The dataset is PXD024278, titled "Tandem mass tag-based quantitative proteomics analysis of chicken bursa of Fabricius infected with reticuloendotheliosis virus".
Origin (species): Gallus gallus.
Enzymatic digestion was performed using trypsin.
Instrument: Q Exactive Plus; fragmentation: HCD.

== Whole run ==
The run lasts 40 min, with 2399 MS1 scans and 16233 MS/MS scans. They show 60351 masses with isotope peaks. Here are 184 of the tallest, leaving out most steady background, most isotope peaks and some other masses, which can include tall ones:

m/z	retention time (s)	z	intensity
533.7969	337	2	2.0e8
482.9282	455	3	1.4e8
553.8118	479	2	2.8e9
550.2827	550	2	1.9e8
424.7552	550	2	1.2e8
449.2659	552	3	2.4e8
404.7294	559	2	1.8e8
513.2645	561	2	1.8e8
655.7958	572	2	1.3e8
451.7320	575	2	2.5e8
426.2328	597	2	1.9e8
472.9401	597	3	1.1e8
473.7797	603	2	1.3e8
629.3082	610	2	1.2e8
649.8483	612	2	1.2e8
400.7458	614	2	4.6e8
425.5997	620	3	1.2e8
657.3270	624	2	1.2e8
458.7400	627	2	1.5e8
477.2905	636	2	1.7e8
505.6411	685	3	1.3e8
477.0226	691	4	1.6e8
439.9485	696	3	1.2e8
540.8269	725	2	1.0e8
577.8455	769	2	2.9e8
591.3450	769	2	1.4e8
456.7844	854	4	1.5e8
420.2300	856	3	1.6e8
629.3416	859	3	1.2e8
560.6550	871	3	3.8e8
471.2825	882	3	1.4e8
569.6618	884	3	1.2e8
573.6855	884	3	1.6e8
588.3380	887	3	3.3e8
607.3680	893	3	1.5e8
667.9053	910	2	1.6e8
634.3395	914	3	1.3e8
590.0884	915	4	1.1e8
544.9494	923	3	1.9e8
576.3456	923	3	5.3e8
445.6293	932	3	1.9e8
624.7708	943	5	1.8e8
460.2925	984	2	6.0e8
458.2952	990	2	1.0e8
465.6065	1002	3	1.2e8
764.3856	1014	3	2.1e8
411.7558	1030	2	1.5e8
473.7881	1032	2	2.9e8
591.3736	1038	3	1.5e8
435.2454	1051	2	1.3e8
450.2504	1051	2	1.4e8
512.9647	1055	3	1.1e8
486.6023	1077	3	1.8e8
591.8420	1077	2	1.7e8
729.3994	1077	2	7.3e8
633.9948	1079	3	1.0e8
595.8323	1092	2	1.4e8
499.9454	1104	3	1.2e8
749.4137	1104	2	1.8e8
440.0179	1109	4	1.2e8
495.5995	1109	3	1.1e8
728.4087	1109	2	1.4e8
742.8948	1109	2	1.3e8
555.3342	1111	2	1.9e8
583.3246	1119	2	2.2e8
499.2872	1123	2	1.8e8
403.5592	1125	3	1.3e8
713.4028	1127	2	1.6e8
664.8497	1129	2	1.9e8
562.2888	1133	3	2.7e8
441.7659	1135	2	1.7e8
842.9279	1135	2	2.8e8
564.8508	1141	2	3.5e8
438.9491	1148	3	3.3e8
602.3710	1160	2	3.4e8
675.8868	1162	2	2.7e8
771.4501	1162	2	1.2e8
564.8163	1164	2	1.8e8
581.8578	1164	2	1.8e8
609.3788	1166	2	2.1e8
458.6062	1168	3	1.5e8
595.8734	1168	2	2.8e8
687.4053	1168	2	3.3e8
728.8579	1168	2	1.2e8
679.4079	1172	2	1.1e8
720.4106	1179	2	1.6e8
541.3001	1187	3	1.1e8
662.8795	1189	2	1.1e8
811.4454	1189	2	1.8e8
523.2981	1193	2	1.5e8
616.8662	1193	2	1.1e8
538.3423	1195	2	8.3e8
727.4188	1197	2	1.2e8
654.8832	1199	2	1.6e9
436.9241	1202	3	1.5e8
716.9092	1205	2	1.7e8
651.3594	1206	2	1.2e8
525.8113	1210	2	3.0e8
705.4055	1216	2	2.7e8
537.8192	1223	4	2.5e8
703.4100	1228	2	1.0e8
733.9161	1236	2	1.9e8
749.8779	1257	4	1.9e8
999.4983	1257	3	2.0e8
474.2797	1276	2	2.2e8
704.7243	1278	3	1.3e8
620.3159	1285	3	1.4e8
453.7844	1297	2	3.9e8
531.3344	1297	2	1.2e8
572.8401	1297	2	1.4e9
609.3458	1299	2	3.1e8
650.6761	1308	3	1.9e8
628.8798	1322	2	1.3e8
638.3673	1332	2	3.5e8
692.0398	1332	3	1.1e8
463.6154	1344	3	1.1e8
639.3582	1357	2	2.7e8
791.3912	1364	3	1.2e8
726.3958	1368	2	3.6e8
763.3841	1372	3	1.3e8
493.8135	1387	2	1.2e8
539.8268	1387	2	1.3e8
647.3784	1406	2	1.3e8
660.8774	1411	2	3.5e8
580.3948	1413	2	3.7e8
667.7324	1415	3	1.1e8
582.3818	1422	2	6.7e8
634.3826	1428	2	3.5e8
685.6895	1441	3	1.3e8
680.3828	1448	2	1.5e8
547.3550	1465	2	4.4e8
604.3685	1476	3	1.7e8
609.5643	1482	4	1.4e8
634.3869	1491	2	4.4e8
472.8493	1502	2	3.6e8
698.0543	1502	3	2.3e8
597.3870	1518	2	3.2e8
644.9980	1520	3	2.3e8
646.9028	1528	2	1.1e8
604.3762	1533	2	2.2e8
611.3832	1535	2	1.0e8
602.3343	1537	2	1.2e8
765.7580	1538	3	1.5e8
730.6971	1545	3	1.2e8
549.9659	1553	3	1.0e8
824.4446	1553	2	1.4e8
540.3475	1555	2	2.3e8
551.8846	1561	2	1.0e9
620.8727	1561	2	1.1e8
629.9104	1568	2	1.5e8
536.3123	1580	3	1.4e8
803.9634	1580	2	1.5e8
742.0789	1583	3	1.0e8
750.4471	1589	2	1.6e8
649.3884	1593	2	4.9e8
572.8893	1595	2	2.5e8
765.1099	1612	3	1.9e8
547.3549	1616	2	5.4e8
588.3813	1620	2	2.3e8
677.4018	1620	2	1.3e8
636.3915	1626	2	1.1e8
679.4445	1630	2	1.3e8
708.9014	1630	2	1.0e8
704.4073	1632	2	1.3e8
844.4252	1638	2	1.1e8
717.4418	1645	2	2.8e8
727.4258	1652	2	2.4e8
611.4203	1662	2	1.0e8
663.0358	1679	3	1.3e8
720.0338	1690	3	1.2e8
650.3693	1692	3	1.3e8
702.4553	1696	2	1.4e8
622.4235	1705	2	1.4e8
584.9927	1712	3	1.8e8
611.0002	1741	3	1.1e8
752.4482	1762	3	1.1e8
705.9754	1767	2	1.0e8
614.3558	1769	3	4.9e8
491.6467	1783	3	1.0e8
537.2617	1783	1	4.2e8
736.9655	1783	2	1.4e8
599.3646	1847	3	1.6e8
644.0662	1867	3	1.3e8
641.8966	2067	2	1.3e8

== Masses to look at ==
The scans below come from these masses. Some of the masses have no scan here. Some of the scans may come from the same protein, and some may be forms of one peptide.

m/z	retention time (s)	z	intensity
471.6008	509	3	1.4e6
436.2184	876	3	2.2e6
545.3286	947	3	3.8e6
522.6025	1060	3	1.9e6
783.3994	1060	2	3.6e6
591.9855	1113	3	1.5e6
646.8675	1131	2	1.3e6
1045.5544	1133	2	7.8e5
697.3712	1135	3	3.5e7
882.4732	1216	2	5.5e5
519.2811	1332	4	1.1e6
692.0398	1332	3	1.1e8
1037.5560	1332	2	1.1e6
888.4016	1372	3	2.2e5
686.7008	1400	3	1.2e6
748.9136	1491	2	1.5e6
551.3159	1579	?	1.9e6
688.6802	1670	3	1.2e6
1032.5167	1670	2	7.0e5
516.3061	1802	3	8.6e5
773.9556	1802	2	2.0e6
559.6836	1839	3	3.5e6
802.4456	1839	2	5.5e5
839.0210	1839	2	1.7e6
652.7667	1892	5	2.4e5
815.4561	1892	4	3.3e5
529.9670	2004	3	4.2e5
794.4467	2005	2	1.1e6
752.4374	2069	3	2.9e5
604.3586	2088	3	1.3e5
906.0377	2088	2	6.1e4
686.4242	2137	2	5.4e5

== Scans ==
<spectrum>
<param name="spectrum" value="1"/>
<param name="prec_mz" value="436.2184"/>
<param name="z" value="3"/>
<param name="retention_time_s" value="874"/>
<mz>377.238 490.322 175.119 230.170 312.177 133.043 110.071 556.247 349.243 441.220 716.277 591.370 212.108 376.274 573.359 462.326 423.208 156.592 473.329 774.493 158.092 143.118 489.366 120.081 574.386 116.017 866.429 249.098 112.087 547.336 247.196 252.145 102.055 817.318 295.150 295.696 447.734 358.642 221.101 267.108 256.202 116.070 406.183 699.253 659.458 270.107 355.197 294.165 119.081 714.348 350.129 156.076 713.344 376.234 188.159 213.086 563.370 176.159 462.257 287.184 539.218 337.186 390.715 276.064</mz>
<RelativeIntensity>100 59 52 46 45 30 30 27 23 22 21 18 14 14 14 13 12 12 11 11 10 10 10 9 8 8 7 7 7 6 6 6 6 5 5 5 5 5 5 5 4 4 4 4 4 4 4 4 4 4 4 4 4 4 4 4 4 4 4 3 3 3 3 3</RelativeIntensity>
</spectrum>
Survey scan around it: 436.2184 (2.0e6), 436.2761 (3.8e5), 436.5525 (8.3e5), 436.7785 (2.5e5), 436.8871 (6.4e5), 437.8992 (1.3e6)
ID: (+229.16)-FLTC(+57.02)DEHR (99%)
Annotation: 102.055 (immonium E) | 110.071 (immonium H) | 112.087 (immonium R-NH3) | 120.081 (immonium F) | 133.043 (immonium C(cam)) | 156.592 (y2++) | 158.092 (y1-NH3) | 175.119 (y1) | 212.108 (y3-H2O++) | 230.170 (tag ion) | 249.098 (int. EH-H2O) | 267.108 (int. EH) | 276.064 (int. C(+57.02)D) | 294.165 (y2-H2O) | 295.150 (y2-NH3) | 312.177 (y2) | 349.243 (a1) | 350.129 (y5-NH3++) | 358.642 (y5++) | 377.238 (b1) | 423.208 (y3-H2O) | 441.220 (y3) | 462.326 (a2) | 490.322 (b2) | 539.218 (y4-NH3) | 556.247 (y4) | 563.370 (a3) | 573.359 (b3-H2O) | 591.370 (b3) | 699.253 (y5-NH3) | 716.277 (y5) | 817.318 (y6) | 866.429 (b5)

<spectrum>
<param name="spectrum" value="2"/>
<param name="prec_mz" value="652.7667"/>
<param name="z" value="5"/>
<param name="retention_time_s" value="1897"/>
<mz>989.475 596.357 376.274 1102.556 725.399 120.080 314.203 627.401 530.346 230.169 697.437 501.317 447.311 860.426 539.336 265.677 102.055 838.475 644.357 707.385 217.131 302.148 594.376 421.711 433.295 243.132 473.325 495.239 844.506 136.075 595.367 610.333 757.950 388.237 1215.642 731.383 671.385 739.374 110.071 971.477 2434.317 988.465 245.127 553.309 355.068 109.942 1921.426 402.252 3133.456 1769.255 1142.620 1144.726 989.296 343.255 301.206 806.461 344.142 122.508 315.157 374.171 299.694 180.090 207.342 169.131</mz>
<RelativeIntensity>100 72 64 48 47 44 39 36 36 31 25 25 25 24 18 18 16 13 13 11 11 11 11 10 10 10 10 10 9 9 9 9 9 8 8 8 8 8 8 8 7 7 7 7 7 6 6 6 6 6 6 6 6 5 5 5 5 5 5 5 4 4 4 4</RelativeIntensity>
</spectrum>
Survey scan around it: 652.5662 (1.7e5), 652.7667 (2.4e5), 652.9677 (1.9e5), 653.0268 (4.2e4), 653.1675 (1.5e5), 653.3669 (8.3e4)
ID: (+229.16)-ASIPVFPDTK(+229.16)PFEATEPFGAAPPGK(+229.16) with an M+1 precursor (90%)
Annotation: 102.055 (immonium E) | 120.080 (immonium F) | 230.169 (tag ion) | 265.677 (y3++) | 301.206 (b1) | 302.148 (int. PFG) | 314.203 (y4++) | 374.171 (int. PFE) | 376.274 (y1) | 388.237 (b2) | 433.295 (y2) | 473.325 (a3) | 501.317 (b3) | 530.346 (y3) | 627.401 (y4) | 671.385 (int. PDTK(+229.16)) | 697.437 (b5) | 757.950 (b10++) | 844.506 (b6)

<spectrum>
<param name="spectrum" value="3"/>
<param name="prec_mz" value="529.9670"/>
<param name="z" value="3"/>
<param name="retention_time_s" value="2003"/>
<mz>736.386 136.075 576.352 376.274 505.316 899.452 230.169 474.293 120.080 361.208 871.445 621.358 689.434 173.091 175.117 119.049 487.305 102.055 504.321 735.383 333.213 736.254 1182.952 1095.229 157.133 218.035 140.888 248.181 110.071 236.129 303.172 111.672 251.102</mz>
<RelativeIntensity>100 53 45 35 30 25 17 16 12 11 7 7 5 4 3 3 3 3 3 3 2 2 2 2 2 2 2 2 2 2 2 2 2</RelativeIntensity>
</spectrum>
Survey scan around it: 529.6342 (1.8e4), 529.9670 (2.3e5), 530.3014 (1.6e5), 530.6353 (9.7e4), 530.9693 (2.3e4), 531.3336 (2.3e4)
ID: (+229.16)-MLFDYLAEK(+229.16) (99%)
Annotation: 102.055 (immonium E) | 120.080 (immonium F) | 136.075 (immonium Y) | 230.169 (tag ion) | 333.213 (a1) | 361.208 (b1) | 376.274 (y1) | 474.293 (b2) | 487.305 (y2-H2O) | 505.316 (y2) | 576.352 (y3) | 621.358 (b3) | 689.434 (y4) | 736.386 (b4) | 899.452 (b5)

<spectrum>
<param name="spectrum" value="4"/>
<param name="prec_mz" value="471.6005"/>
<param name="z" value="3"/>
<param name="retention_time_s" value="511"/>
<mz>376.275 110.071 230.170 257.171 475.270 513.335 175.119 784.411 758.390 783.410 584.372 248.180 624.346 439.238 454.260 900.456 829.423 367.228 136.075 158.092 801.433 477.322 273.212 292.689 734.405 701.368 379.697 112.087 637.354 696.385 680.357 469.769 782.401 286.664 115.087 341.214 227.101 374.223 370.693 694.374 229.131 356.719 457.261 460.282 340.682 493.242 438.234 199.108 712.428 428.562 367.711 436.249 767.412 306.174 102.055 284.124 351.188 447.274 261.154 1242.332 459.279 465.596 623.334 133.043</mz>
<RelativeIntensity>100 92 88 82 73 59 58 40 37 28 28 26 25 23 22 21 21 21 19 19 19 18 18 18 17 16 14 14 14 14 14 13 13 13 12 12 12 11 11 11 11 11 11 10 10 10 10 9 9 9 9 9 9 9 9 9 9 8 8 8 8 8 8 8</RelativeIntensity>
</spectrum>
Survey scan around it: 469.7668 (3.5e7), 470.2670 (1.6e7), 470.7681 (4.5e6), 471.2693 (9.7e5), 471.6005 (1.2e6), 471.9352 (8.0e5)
ID: (+229.16)-GSTPEGAAHK(+229.16) (99%)
Annotation: 102.055 (immonium E) | 110.071 (immonium H) | 199.108 (int. TP) | 227.101 (int. PE) | 230.170 (tag ion) | 257.171 (y2++) | 284.124 (int. PEG) | 292.689 (y3++) | 356.719 (y5++) | 374.223 (b2) | 376.275 (y1) | 447.274 (a3) | 457.261 (b3-H2O) | 465.596 (p-H2O+++) | 469.769 (y7++) | 475.270 (b3) | 513.335 (y2) | 584.372 (y3) | 701.368 (b5) | 712.428 (y5) | 758.390 (b6) | 801.433 (a7) | 829.423 (b7) | 900.456 (b8)

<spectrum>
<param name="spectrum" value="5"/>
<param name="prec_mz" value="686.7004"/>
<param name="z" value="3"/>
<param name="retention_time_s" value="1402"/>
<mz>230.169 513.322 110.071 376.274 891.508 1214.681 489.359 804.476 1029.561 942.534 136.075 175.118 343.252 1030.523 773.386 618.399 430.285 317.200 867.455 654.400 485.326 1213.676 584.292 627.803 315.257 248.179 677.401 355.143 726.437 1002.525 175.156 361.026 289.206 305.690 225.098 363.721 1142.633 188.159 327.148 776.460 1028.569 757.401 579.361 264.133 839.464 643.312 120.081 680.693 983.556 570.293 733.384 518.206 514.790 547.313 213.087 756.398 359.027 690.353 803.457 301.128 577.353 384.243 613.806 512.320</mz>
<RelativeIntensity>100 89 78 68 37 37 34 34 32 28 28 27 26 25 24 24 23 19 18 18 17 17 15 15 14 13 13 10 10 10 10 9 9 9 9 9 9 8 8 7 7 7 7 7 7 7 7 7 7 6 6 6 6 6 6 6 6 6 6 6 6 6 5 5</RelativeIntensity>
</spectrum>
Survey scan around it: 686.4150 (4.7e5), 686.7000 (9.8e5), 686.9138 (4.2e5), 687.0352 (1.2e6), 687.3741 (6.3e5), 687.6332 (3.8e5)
ID: (+229.16)-SPVPPC(+57.02)YHSWELK(+229.16) (99%)
Annotation: 110.071 (immonium H) | 136.075 (immonium Y) | 225.098 (int. HS) | 230.169 (tag ion) | 289.206 (a1) | 301.128 (int. YH) | 317.200 (b1) | 355.143 (int. PPC(+57.02)) | 376.274 (y1) | 485.326 (a3) | 489.359 (y2) | 513.322 (b3) | 514.790 (y6++) | 518.206 (int. PPC(+57.02)Y) | 584.292 (b8++) | 618.399 (y3) | 627.803 (b9++) | 680.693 (p-H2O+++) | 773.386 (y10++) | 804.476 (y4) | 839.464 (a6) | 867.455 (b6) | 891.508 (y5) | 1002.525 (a7) | 1028.569 (y6) | 1030.523 (b7)

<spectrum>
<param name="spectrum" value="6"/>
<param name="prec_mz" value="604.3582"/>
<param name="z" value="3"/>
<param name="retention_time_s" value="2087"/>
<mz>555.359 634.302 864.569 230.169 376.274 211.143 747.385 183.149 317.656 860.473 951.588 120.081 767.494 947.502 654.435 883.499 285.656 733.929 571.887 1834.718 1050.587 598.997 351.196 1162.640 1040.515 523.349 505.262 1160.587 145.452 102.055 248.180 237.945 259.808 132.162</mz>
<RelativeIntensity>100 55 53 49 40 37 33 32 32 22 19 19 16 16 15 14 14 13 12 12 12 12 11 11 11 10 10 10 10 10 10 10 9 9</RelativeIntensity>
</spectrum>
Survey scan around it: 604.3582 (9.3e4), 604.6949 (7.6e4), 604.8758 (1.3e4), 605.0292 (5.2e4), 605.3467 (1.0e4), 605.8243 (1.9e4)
ID: (+229.16)-QM(+15.99)ELLSPLVPLLGR (95%)
Annotation: 102.055 (immonium E) | 183.149 (int. PL-CO) | 211.143 (int. PL) | 230.169 (tag ion) | 505.262 (b2) | 555.359 (y5) | 634.302 (b3) | 654.435 (y6) | 747.385 (b4) | 860.473 (b5) | 864.569 (y8) | 883.499 (b6-CH4SO) | 947.502 (b6) | 951.588 (y9)

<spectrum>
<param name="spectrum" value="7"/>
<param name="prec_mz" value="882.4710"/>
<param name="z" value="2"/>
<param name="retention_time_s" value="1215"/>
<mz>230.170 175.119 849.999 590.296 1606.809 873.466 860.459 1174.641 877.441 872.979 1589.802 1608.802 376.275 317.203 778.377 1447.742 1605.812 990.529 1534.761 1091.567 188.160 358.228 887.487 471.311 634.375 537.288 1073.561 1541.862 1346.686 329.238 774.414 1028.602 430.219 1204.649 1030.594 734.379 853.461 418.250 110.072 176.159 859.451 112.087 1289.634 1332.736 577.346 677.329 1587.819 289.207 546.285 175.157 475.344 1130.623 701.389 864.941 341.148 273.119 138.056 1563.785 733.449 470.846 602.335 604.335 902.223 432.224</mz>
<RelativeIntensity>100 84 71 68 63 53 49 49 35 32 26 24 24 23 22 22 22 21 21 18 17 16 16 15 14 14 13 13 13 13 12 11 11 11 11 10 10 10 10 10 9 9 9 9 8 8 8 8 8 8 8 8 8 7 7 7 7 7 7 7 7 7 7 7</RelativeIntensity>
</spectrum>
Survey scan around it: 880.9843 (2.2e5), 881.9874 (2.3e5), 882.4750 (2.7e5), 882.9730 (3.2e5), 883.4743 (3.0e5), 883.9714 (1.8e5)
ID: (+229.16)-STGDSTVLTLQAADR (99%)
Annotation: 112.087 (immonium R-NH3) | 175.119 (y1) | 230.170 (tag ion) | 273.119 (y2-NH3) | 289.207 (a1) | 317.203 (b1) | 418.250 (b2) | 432.224 (y4) | 590.296 (b4) | 677.329 (b5) | 774.414 (y7) | 778.377 (b6) | 859.451 (b7-H2O) | 873.466 (p-H2O++) | 877.441 (b7) | 887.487 (y8) | 990.529 (b8) | 1073.561 (b9-H2O) | 1091.567 (b9) | 1174.641 (y11) | 1204.649 (b10) | 1332.736 (b11) | 1346.686 (y13) | 1447.742 (y14) | 1589.802 (b14)

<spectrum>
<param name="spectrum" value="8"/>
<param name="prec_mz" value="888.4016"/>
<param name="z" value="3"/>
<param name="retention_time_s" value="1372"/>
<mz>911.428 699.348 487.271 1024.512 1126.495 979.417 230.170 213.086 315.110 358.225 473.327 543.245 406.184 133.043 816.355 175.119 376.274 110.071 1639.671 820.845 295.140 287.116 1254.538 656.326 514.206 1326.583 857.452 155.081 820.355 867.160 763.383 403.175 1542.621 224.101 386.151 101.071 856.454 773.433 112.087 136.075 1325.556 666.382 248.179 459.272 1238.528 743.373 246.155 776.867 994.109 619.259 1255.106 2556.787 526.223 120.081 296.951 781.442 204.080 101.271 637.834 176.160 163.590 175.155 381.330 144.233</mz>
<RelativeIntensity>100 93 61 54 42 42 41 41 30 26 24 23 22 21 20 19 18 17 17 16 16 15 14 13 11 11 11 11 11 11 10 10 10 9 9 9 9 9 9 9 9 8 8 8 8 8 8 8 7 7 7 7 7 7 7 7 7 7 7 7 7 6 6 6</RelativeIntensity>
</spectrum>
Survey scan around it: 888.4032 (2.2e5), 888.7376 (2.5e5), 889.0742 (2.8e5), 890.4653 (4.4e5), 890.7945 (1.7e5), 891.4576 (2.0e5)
ID: (+229.16)-QEPDPDLPGC(+57.02)AQFYC(+57.02)LHC(+57.02)AR (99%)
Annotation: 101.071 (immonium Q) | 110.071 (immonium H) | 112.087 (immonium R-NH3) | 120.081 (immonium F) | 133.043 (immonium C(cam)) | 136.075 (immonium Y) | 155.081 (int. PG) | 175.119 (y1) | 213.086 (int. PD) | 230.170 (tag ion) | 246.155 (y2) | 315.110 (int. PGC(+57.02)) | 358.225 (b1) | 406.184 (y3) | 459.272 (a2) | 487.271 (b2) | 514.206 (int. PGC(+57.02)AQ) | 526.223 (y4-NH3) | 543.245 (y4) | 619.259 (y9-NH3++) | 656.326 (y5) | 699.348 (b4) | 816.355 (y6) | 820.355 (y13++) | 911.428 (b6) | 979.417 (y7) | 1024.512 (b7) | 1126.495 (y8) | 1254.538 (y9) | 1542.621 (y12) | 1639.671 (y13)

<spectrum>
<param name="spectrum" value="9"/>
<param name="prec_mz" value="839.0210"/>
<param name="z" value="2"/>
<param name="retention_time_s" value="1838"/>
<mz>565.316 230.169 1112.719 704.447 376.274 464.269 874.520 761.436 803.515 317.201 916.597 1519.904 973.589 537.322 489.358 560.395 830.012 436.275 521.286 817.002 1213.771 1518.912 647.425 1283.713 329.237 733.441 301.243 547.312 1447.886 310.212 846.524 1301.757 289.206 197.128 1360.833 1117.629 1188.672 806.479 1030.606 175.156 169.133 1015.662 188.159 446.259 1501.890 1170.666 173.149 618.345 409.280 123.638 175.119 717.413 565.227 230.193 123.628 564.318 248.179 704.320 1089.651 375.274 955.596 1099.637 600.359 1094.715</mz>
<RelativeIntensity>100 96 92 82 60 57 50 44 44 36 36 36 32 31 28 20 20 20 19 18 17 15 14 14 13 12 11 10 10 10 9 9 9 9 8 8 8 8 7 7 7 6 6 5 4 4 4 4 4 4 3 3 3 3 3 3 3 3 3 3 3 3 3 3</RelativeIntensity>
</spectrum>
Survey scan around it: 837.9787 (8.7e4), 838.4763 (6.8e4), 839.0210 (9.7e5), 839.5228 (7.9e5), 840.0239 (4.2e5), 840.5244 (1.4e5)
ID: (+229.16)-SFTPVLVGSALK(+229.16) (99%)
Annotation: 169.133 (int. PV-CO) | 197.128 (int. PV) | 230.169 (tag ion) | 289.206 (a1) | 310.212 (int. PVL) | 317.201 (b1) | 376.274 (y1) | 409.280 (int. PVLV) | 436.275 (a2) | 446.259 (b2-H2O) | 464.269 (b2) | 489.358 (y2) | 537.322 (a3) | 560.395 (y3) | 565.316 (b3) | 647.425 (y4) | 704.447 (y5) | 733.441 (a5) | 761.436 (b5) | 803.515 (y6) | 830.012 (p-H2O++) | 846.524 (a6) | 874.520 (b6) | 916.597 (y7) | 973.589 (b7) | 1015.662 (y8) | 1030.606 (b8) | 1094.715 (y9-H2O) | 1099.637 (b9-H2O) | 1112.719 (y9) | 1170.666 (b10-H2O) | 1188.672 (b10) | 1213.771 (y10) | 1301.757 (b11) | 1360.833 (y11)

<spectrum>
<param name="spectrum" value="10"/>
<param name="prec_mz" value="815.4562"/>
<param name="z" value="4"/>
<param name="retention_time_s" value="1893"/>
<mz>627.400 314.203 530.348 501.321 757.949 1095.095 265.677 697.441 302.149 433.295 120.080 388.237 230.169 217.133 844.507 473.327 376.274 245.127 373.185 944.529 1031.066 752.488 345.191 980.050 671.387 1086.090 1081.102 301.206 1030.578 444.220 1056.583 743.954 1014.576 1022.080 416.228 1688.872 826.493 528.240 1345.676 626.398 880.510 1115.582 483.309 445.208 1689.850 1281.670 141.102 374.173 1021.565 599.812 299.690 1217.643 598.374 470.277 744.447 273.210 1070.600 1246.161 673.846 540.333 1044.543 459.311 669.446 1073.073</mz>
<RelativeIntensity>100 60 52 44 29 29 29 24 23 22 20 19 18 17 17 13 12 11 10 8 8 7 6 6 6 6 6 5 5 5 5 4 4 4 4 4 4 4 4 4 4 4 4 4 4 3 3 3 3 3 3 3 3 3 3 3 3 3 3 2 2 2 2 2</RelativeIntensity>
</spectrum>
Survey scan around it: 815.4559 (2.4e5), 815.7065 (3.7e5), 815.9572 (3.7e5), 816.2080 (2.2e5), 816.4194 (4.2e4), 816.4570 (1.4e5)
ID: (+229.16)-ASIPVFPDTK(+229.16)PFEATEPFGAAPPGK(+229.16) (99%)
Annotation: 120.080 (immonium F) | 217.133 (int. FP-CO) | 230.169 (tag ion) | 245.127 (int. FP) | 265.677 (y3++) | 273.210 (a1) | 301.206 (b1) | 302.149 (int. PFG) | 314.203 (y4++) | 373.185 (int. PFGA) | 376.274 (y1) | 388.237 (b2) | 433.295 (y2) | 444.220 (int. PFGAA) | 445.208 (int. PFEA) | 459.311 (int. TK(+229.16)) | 473.327 (a3) | 483.309 (b3-H2O) | 501.321 (b3) | 530.348 (y3) | 598.374 (b4) | 627.400 (y4) | 669.446 (a5) | 671.387 (int. PDTK(+229.16)) | 697.441 (b5) | 757.949 (b10++) | 826.493 (y7) | 844.507 (b6) | 944.529 (b13++) | 980.050 (b14++) | 1021.565 (b15-H2O++) | 1030.578 (b15++) | 1056.583 (b8) | 1086.090 (b16-H2O++) | 1095.095 (b16++) | 1281.670 (y20++)

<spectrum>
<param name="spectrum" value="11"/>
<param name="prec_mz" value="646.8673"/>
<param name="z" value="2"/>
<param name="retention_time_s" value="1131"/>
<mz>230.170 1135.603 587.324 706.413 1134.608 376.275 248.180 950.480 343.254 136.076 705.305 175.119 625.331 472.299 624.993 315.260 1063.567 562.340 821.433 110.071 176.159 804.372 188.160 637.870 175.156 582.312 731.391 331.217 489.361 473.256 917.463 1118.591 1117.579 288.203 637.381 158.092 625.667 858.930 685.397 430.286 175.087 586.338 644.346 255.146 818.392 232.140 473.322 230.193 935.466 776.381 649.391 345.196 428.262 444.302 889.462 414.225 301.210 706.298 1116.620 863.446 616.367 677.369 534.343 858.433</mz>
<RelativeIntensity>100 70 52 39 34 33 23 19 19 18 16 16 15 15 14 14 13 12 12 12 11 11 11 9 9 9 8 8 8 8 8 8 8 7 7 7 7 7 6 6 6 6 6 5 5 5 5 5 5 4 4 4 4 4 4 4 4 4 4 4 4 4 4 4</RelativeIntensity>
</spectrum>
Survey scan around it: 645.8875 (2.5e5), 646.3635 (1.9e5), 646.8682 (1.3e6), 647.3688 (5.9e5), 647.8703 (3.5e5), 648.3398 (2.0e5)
ID: (+229.16)-LEDGC(+57.02)LK(+229.16) (90%)
Annotation: 230.170 (tag ion) | 315.260 (a1) | 343.254 (b1) | 345.196 (y4-NH3++) | 376.275 (y1) | 444.302 (a2) | 472.299 (b2) | 489.361 (y2) | 587.324 (b3) | 644.346 (b4) | 649.391 (y3) | 706.413 (y4) | 776.381 (a5) | 804.372 (b5) | 821.433 (y5) | 889.462 (a6) | 917.463 (b6) | 950.480 (y6)

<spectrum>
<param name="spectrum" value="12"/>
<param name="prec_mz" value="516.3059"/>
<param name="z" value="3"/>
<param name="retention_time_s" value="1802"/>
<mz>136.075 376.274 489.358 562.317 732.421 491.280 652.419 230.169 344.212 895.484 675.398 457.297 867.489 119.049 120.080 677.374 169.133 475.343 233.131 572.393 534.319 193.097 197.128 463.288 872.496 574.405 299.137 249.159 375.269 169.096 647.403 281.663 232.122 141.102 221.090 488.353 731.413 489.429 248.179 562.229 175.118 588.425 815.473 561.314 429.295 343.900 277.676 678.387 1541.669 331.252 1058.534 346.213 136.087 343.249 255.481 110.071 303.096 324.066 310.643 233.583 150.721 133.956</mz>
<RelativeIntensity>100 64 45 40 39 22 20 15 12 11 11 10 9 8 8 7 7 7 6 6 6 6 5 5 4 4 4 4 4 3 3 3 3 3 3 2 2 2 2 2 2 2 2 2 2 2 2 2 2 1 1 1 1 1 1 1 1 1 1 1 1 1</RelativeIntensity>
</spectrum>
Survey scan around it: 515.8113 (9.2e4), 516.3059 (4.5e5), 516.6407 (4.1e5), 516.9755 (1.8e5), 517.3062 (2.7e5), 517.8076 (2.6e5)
ID: (+229.16)-NFAIGYYLK(+229.16) (99%)
Annotation: 120.080 (immonium F) | 136.075 (immonium Y) | 193.097 (int. GY-CO) | 221.090 (int. GY) | 230.169 (tag ion) | 344.212 (b1) | 376.274 (y1) | 463.288 (a2) | 489.358 (y2) | 491.280 (b2) | 534.319 (a3) | 562.317 (b3) | 647.403 (a4) | 652.419 (y3) | 675.398 (b4) | 732.421 (b5) | 867.489 (a6) | 872.496 (y5) | 895.484 (b6)

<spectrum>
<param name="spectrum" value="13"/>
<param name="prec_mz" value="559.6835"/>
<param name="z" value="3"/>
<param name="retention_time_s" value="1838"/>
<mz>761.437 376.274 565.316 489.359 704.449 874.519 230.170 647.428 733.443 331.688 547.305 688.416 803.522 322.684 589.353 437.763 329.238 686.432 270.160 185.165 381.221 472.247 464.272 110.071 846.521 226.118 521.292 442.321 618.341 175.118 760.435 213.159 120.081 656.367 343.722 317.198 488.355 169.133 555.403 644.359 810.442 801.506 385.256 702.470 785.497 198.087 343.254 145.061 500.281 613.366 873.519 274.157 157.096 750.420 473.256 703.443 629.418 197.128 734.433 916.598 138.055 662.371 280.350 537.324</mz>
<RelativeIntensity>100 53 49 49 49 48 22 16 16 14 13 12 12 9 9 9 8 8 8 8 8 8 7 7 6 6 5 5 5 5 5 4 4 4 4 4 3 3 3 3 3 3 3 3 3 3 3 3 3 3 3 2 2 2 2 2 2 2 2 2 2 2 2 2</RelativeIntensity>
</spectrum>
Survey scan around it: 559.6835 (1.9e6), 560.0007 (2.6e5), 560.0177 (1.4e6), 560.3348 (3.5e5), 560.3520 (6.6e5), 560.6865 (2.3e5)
Same neutral mass as scan 9, in a different charge state and at about the same time. Shared peaks include that scan's b5, b6, y1, y2, y4, y5, y6 and y7.
ID: (+229.16)-SFTPVLVGSALK(+229.16) (99%)
Annotation: 120.081 (immonium F) | 145.061 (int. GS) | 157.096 (int. VG) | 169.133 (int. PV-CO) | 185.165 (int. VL-CO) | 197.128 (int. PV) | 213.159 (int. VL) | 230.170 (tag ion) | 317.198 (b1) | 343.722 (y5-H2O++) | 376.274 (y1) | 464.272 (b2) | 489.359 (y2) | 537.324 (a3) | 547.305 (b3-H2O) | 565.316 (b3) | 629.418 (y4-H2O) | 644.359 (b4-H2O) | 647.428 (y4) | 662.371 (b4) | 686.432 (y5-H2O) | 704.449 (y5) | 733.443 (a5) | 761.437 (b5) | 785.497 (y6-H2O) | 803.522 (y6) | 846.521 (a6) | 874.519 (b6) | 916.598 (y7)
Likely also present: (+229.16)-IVIFPEHLDIPR, 3+, precursor 560.00. Ions: 175.118 (y1) | 385.256 (y3) | 442.321 (b2) | 500.281 (y4) | 555.403 (b3) | 613.366 (y5) | 702.470 (b4) | 750.420 (y6)

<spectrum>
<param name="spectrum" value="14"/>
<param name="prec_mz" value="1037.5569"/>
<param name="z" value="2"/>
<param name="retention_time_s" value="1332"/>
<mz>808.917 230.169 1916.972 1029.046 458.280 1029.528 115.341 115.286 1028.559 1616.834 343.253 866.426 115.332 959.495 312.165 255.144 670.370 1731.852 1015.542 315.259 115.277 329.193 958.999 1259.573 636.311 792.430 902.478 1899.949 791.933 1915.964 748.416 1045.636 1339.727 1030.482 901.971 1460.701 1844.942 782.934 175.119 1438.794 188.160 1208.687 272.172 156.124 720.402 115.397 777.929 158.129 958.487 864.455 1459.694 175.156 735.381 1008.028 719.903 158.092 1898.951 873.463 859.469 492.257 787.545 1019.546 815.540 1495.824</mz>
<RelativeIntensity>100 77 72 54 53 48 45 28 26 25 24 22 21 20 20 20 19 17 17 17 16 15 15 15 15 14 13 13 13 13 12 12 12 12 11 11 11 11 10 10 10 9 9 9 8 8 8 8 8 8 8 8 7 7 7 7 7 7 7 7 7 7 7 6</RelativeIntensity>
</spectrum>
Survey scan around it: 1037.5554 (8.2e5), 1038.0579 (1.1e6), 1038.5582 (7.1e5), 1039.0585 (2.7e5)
ID: (+229.16)-IDK(+229.16)TEYMVGSYGPR (99%)
Annotation: 158.092 (y1-NH3) | 175.119 (y1) | 230.169 (tag ion) | 255.144 (y2-NH3) | 272.172 (y2) | 312.165 (y3-NH3) | 315.259 (a1) | 329.193 (y3) | 343.253 (b1) | 458.280 (b2) | 492.257 (y4) | 636.311 (y6) | 670.370 (b7++) | 719.903 (b8++) | 720.402 (b8++ 13C) | 735.381 (y7) | 748.416 (b9++) | 782.934 (b10-H2O++) | 787.545 (a3) | 791.933 (b10++) | 792.430 (b10++ 13C) | 808.917 (y12++) | 815.540 (b3) | 864.455 (b11-H2O++) | 866.426 (y8) | 873.463 (b11++) | 901.971 (b12++) | 902.478 (b12++ 13C) | 1028.559 (p-H2O++) | 1029.046 (p-NH3++) | 1045.636 (b5) | 1208.687 (b6) | 1259.573 (y11) | 1339.727 (b7) | 1438.794 (b8) | 1495.824 (b9) | 1616.834 (y12) | 1731.852 (y13)

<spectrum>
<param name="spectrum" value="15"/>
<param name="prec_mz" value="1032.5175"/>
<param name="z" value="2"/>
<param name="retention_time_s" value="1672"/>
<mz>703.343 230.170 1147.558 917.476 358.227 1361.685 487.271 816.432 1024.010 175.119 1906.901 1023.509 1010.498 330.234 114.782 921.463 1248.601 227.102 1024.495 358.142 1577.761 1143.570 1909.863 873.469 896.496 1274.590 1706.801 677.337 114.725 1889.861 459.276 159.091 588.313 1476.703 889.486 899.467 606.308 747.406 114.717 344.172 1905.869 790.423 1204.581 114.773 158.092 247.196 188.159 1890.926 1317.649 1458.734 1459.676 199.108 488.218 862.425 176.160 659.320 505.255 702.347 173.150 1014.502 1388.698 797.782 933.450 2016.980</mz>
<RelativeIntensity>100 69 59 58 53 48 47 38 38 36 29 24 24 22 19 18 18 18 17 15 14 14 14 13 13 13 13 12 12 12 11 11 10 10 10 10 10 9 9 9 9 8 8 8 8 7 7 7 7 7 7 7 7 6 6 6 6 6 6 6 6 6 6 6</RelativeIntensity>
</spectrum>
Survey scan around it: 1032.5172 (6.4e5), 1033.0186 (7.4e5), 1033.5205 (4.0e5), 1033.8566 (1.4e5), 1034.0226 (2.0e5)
ID: (+229.16)-QETDLTPEMIATGSWR (99%)
Annotation: 158.092 (y1-NH3) | 159.091 (immonium W) | 175.119 (y1) | 199.108 (int. TP) | 227.102 (int. PE) | 230.170 (tag ion) | 330.234 (a1) | 344.172 (y2-NH3) | 358.142 (int. PEM) | 358.227 (b1) | 459.276 (a2) | 487.271 (b2) | 488.218 (y4-NH3) | 505.255 (y4) | 588.313 (b3) | 606.308 (y5) | 659.320 (y6-H2O) | 677.337 (y6) | 703.343 (b4) | 790.423 (y7) | 816.432 (b5) | 889.486 (a6) | 899.467 (b6-H2O) | 917.476 (b6) | 921.463 (y8) | 1023.509 (p-H2O++) | 1024.010 (p-NH3++) | 1143.570 (b8) | 1147.558 (y10) | 1248.601 (y11) | 1361.685 (y12) | 1458.734 (b11) | 1459.676 (y13-NH3) | 1476.703 (y13) | 1577.761 (y14) | 1706.801 (y15)

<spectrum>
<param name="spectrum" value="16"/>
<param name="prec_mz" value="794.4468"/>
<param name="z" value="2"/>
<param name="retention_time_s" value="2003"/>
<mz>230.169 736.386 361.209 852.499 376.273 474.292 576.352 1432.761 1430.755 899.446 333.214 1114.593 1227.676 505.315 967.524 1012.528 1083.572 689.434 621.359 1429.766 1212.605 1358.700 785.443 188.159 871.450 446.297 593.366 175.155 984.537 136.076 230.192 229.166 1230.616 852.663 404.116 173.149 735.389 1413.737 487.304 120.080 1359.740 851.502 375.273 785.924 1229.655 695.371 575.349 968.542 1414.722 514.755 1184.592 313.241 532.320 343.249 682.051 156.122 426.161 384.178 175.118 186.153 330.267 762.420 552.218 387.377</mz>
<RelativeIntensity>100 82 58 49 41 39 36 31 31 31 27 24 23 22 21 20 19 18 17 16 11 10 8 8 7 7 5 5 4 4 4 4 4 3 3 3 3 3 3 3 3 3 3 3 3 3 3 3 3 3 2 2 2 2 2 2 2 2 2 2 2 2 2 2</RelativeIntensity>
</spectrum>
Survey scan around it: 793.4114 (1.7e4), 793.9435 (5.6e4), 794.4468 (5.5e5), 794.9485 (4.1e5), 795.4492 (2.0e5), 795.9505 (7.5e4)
The same neutral mass as scan 3, at another charge and at about the same time. Shared peaks include that scan's b2, b3, b4, b5, y1, y2, y3 and y4.
ID: (+229.16)-MLFDYLAEK(+229.16) (99%)
Annotation: 120.080 (immonium F) | 136.076 (immonium Y) | 230.169 (tag ion) | 333.214 (a1) | 361.209 (b1) | 376.273 (y1) | 426.161 (int. FDY) | 446.297 (a2) | 474.292 (b2) | 487.304 (y2-H2O) | 505.315 (y2) | 576.352 (y3) | 593.366 (a3) | 621.359 (b3) | 689.434 (y4) | 736.386 (b4) | 785.443 (p-H2O++) | 785.924 (p-NH3++) | 852.499 (y5) | 871.450 (a5) | 899.446 (b5) | 967.524 (y6) | 984.537 (a6) | 1012.528 (b6) | 1083.572 (b7) | 1114.593 (y7) | 1212.605 (b8) | 1227.676 (y8)

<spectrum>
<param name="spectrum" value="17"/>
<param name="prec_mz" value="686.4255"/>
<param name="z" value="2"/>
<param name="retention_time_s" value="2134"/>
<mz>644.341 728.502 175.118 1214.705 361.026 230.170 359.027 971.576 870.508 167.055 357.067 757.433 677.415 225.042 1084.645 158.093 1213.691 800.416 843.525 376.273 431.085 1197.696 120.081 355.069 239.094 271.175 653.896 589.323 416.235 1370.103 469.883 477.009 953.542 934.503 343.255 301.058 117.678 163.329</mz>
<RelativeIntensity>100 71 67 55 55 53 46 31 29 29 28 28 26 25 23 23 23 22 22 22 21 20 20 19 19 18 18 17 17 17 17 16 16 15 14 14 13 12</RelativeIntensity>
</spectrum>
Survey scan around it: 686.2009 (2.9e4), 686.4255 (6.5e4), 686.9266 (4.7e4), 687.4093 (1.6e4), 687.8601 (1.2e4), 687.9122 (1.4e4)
ID: (+229.16)-GELDLLTLLR (98%)
Annotation: 158.093 (y1-NH3) | 175.118 (y1) | 230.170 (tag ion) | 271.175 (y2-NH3) | 416.235 (b2) | 644.341 (b4) | 677.415 (p-H2O++) | 728.502 (y6) | 757.433 (b5) | 843.525 (y7) | 870.508 (b6) | 953.542 (b7-H2O) | 971.576 (b7) | 1084.645 (b8)

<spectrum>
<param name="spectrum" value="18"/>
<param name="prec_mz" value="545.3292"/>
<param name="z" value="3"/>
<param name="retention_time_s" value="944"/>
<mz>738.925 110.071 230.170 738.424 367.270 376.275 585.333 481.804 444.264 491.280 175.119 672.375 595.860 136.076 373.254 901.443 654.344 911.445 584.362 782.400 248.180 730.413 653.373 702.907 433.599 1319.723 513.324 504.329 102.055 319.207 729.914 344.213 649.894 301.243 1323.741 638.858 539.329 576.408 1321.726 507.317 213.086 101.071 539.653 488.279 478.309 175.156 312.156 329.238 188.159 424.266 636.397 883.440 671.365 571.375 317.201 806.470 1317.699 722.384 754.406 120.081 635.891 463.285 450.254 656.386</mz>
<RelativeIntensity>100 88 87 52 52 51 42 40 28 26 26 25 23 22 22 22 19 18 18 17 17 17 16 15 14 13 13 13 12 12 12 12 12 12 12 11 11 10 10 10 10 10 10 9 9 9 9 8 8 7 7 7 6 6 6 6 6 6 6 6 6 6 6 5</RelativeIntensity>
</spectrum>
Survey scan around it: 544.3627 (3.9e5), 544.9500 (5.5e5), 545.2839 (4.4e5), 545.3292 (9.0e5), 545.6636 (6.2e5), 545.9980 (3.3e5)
ID: (+229.16)-VDIDNDK(+229.16)K(+229.16) (99%)
Annotation: 230.170 (tag ion) | 301.243 (a1) | 329.238 (b1) | 367.270 (y2++) | 376.275 (y1) | 444.264 (b2) | 481.804 (y4++) | 539.653 (p-NH3+++) | 595.860 (y6++) | 653.373 (y7++) | 672.375 (b4) | 883.440 (b6-H2O) | 901.443 (b6)
Likely also present: (+229.16)-NFYQEHPDVVR, 3+, precursor 544.95. Ions: 175.119 (y1) | 373.254 (y3) | 488.279 (y4) | 491.280 (b2) | 585.333 (y5) | 654.344 (b3) | 782.400 (b4) | 911.445 (b5)

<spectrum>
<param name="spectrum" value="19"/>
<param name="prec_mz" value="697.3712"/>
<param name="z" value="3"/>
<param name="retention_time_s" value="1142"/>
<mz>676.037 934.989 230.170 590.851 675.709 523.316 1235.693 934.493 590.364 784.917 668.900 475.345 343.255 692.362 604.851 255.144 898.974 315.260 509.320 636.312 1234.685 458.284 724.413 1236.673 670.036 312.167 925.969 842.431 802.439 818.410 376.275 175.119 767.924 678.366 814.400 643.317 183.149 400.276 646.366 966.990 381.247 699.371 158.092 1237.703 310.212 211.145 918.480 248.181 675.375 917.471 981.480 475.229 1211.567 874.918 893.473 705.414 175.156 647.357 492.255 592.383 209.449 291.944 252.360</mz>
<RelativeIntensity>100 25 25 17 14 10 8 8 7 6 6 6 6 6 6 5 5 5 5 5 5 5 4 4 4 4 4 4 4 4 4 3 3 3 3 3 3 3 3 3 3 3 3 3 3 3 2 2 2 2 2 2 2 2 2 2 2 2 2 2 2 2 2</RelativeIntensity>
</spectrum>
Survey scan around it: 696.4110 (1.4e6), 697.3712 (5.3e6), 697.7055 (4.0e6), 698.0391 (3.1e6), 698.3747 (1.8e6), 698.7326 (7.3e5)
Compared with scan 14, this peptide measures about 15.99 Da heavier. The peaks in common include scan 14's b1, b2, y1, y4 and y6. Moved by the same mass, divided by the ion's charge: that scan's b7++ to 678.366.
ID: (+229.16)-IDK(+229.16)TEYM(+15.99)VGSYGPR (90%)
Annotation: 158.092 (y1-NH3) | 175.119 (y1) | 230.170 (tag ion) | 255.144 (y2-NH3) | 312.167 (y3-NH3) | 315.260 (a1) | 343.255 (b1) | 458.284 (b2) | 475.229 (y4-NH3) | 492.255 (y4) | 523.316 (b5++) | 604.851 (b6++) | 636.312 (y6) | 676.037 (p-CH4SO+++) | 678.366 (b7++) | 981.480 (y9-CH4SO) | 1211.567 (y11-CH4SO)

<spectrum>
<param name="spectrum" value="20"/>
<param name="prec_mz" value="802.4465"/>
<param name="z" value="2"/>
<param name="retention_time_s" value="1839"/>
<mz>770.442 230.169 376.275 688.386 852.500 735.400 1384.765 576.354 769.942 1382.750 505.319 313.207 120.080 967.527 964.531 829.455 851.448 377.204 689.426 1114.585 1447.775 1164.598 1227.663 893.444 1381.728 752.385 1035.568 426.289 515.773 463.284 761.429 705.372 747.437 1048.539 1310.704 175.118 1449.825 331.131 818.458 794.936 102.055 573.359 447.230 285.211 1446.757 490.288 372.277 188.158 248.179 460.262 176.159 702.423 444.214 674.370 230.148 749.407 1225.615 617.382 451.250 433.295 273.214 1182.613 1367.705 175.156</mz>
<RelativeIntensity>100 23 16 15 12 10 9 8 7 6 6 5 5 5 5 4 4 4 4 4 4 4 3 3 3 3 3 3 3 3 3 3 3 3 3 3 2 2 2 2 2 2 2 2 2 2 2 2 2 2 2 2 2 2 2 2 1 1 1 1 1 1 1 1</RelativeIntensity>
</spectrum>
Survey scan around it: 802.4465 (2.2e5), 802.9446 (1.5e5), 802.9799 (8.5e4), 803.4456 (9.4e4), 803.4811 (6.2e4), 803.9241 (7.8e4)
Compared with scan 3, the neutral mass is about 16.00 Da heavier. Recurring here: scan 3's y1, y2 and y3. Shifted by that mass: that scan's b1 to 377.204, b2 to 490.288, b4 to 752.385.
ID: (+229.16)-M(+15.99)LFDYLAEK(+229.16) (99%)
Annotation: 102.055 (immonium E) | 120.080 (immonium F) | 230.169 (tag ion) | 376.275 (y1) | 377.204 (b1) | 426.289 (b2-CH4SO) | 490.288 (b2) | 505.319 (y2) | 573.359 (b3-CH4SO) | 576.354 (y3) | 688.386 (b4-CH4SO) | 752.385 (b4) | 770.442 (p-CH4SO++) | 851.448 (b5-CH4SO) | 852.500 (y5) | 964.531 (b6-CH4SO) | 967.527 (y6) | 1035.568 (b7-CH4SO) | 1114.585 (y7)

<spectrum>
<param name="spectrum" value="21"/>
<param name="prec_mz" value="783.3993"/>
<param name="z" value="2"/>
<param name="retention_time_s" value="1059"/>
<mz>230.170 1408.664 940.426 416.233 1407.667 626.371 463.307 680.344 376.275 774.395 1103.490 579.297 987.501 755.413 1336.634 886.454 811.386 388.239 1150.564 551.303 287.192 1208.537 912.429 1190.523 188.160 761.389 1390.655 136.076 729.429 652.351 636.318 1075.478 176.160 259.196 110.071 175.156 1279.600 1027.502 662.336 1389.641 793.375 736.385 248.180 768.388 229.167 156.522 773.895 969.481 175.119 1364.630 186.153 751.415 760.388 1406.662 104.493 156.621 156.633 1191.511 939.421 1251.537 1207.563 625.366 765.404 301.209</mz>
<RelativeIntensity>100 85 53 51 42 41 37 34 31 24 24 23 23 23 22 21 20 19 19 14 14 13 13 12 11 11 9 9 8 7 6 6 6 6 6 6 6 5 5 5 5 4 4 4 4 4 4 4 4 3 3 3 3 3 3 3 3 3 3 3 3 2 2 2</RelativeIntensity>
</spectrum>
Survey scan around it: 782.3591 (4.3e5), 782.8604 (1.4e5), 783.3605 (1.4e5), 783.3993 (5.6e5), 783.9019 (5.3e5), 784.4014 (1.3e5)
ID: (+229.16)-GEYTMEYSK(+229.16) (99%)
Annotation: 136.076 (immonium Y) | 230.170 (tag ion) | 259.196 (a1) | 287.192 (b1) | 376.275 (y1) | 388.239 (a2) | 416.233 (b2) | 463.307 (y2) | 551.303 (a3) | 579.297 (b3) | 626.371 (y3) | 652.351 (a4) | 662.336 (b4-H2O) | 680.344 (b4) | 755.413 (y4) | 774.395 (p-H2O++) | 793.375 (b5-H2O) | 811.386 (b5) | 886.454 (y5) | 912.429 (a6) | 940.426 (b6) | 969.481 (y6-H2O) | 987.501 (y6) | 1103.490 (b7) | 1150.564 (y7) | 1190.523 (b8) | 1279.600 (y8)

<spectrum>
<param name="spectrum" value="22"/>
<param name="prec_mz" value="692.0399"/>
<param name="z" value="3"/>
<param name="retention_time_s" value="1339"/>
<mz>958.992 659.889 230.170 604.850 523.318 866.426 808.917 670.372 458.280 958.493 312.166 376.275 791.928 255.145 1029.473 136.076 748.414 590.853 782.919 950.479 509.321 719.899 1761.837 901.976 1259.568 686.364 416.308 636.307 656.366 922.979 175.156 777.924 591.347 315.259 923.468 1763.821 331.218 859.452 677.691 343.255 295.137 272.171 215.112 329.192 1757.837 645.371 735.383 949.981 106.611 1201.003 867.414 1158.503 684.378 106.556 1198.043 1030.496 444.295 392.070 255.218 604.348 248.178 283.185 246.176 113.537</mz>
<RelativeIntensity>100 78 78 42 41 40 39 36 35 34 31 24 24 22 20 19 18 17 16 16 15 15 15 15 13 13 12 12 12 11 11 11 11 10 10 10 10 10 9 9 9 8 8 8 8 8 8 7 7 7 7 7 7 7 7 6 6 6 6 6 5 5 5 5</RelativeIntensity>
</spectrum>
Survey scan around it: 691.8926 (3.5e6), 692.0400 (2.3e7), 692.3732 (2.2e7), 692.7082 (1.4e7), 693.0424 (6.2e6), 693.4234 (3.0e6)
Same neutral mass as scan 14, in a different charge state and at about the same time. The peaks in common include scan 14's b12++, y2, y3, y6, y7, y8, y11 and y12++.
ID: (+229.16)-IDK(+229.16)TEYMVGSYGPR (99%)
Annotation: 136.076 (immonium Y) | 230.170 (tag ion) | 255.145 (y2-NH3) | 272.171 (y2) | 312.166 (y3-NH3) | 315.259 (a1) | 329.192 (y3) | 343.255 (b1) | 458.280 (b2) | 523.318 (b5++) | 604.850 (b6++) | 636.307 (y6) | 670.372 (b7++) | 686.364 (p-NH3+++) | 719.899 (b8++) | 735.383 (y7) | 748.414 (b9++) | 782.919 (b10-H2O++) | 791.928 (b10++) | 808.917 (y12++) | 866.426 (y8) | 901.976 (b12++) | 1029.473 (y9) | 1259.568 (y11)

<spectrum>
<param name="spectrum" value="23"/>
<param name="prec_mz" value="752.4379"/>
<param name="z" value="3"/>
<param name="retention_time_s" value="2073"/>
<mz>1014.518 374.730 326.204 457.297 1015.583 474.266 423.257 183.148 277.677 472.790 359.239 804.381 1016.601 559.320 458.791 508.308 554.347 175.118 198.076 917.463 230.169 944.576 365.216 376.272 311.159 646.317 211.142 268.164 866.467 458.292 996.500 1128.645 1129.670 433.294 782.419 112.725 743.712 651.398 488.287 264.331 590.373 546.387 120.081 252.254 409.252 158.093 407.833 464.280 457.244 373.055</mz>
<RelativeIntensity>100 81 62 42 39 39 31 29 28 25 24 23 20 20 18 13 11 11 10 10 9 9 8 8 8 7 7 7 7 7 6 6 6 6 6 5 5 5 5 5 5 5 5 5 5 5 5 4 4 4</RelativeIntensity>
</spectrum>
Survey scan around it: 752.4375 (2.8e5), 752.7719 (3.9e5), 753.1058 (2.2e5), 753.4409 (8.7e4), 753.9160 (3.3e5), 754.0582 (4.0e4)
ID: unidentified

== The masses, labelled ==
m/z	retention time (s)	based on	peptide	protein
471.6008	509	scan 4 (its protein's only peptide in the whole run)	(+229.16)-GSTPEGAAHK(+229.16)	SEC31B (rests on one peptide)
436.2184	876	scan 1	(+229.16)-FLTC(+57.02)DEHR	a variant or close relative of ITPR3
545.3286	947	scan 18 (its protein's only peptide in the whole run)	(+229.16)-VDIDNDK(+229.16)K(+229.16)	SDF4 (rests on one peptide)
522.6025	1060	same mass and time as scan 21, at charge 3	(+229.16)-GEYTMEYSK(+229.16)	GFM1
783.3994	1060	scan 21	(+229.16)-GEYTMEYSK(+229.16)	GFM1
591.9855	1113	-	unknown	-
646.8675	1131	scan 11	(+229.16)-LEDGC(+57.02)LK(+229.16)	KMT2D
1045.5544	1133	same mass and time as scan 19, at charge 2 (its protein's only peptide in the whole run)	(+229.16)-IDK(+229.16)TEYM(+15.99)VGSYGPR	ARHGDIA (rests on one peptide)
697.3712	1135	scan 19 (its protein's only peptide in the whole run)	(+229.16)-IDK(+229.16)TEYM(+15.99)VGSYGPR	ARHGDIA (rests on one peptide)
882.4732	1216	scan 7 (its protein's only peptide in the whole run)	(+229.16)-STGDSTVLTLQAADR	RING-type E3 ubiquitin transferase (A0A8V0ZI20) (rests on one peptide)
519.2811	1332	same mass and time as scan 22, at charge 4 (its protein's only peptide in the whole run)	(+229.16)-IDK(+229.16)TEYMVGSYGPR	ARHGDIA (rests on one peptide)
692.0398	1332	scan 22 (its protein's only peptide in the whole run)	(+229.16)-IDK(+229.16)TEYMVGSYGPR	ARHGDIA (rests on one peptide)
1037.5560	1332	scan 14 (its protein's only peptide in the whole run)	(+229.16)-IDK(+229.16)TEYMVGSYGPR	ARHGDIA (rests on one peptide)
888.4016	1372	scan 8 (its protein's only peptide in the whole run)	(+229.16)-QEPDPDLPGC(+57.02)AQFYC(+57.02)LHC(+57.02)AR	ZNF593 (rests on one peptide)
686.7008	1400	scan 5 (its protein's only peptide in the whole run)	(+229.16)-SPVPPC(+57.02)YHSWELK(+229.16)	GEMIN5 (rests on one peptide)
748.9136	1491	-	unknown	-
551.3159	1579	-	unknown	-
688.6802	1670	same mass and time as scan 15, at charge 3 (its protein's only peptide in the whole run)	(+229.16)-QETDLTPEMIATGSWR	FARSA (rests on one peptide)
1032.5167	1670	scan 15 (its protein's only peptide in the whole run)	(+229.16)-QETDLTPEMIATGSWR	FARSA (rests on one peptide)
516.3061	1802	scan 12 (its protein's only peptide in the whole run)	(+229.16)-NFAIGYYLK(+229.16)	GLS2 (rests on one peptide)
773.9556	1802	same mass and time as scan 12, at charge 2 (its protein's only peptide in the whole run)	(+229.16)-NFAIGYYLK(+229.16)	GLS2 (rests on one peptide)
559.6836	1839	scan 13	(+229.16)-SFTPVLVGSALK(+229.16)	GFM1
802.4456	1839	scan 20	(+229.16)-M(+15.99)LFDYLAEK(+229.16)	EIF3E
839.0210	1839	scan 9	(+229.16)-SFTPVLVGSALK(+229.16)	GFM1
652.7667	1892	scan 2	(+229.16)-ASIPVFPDTK(+229.16)PFEATEPFGAAPPGK(+229.16) with an M+1 precursor	KMT2D
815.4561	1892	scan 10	(+229.16)-ASIPVFPDTK(+229.16)PFEATEPFGAAPPGK(+229.16)	KMT2D
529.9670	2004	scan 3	(+229.16)-MLFDYLAEK(+229.16)	EIF3E
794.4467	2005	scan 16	(+229.16)-MLFDYLAEK(+229.16)	EIF3E
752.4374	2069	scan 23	unknown	-
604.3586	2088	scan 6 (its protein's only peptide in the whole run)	(+229.16)-QM(+15.99)ELLSPLVPLLGR	HAUS8 (rests on one peptide)
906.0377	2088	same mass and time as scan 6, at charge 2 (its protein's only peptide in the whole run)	(+229.16)-QM(+15.99)ELLSPLVPLLGR	HAUS8 (rests on one peptide)
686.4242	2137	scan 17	(+229.16)-GELDLLTLLR	KMT2D

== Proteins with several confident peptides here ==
- Scans 2, 10, 11 and 17: 3 peptides of Histone-lysine N-methyltransferase 2D (KMT2D, A0A8V0ZTY1). These scans cover residues 2871-2877, 4550-4574 and 4686-4695 of its 5362 residues.
- Scans 9, 13 and 21: 2 peptides of Elongation factor G, mitochondrial (GFM1, F1P0J0). These scans cover residues 279-290 and 698-706 of its 738 residues.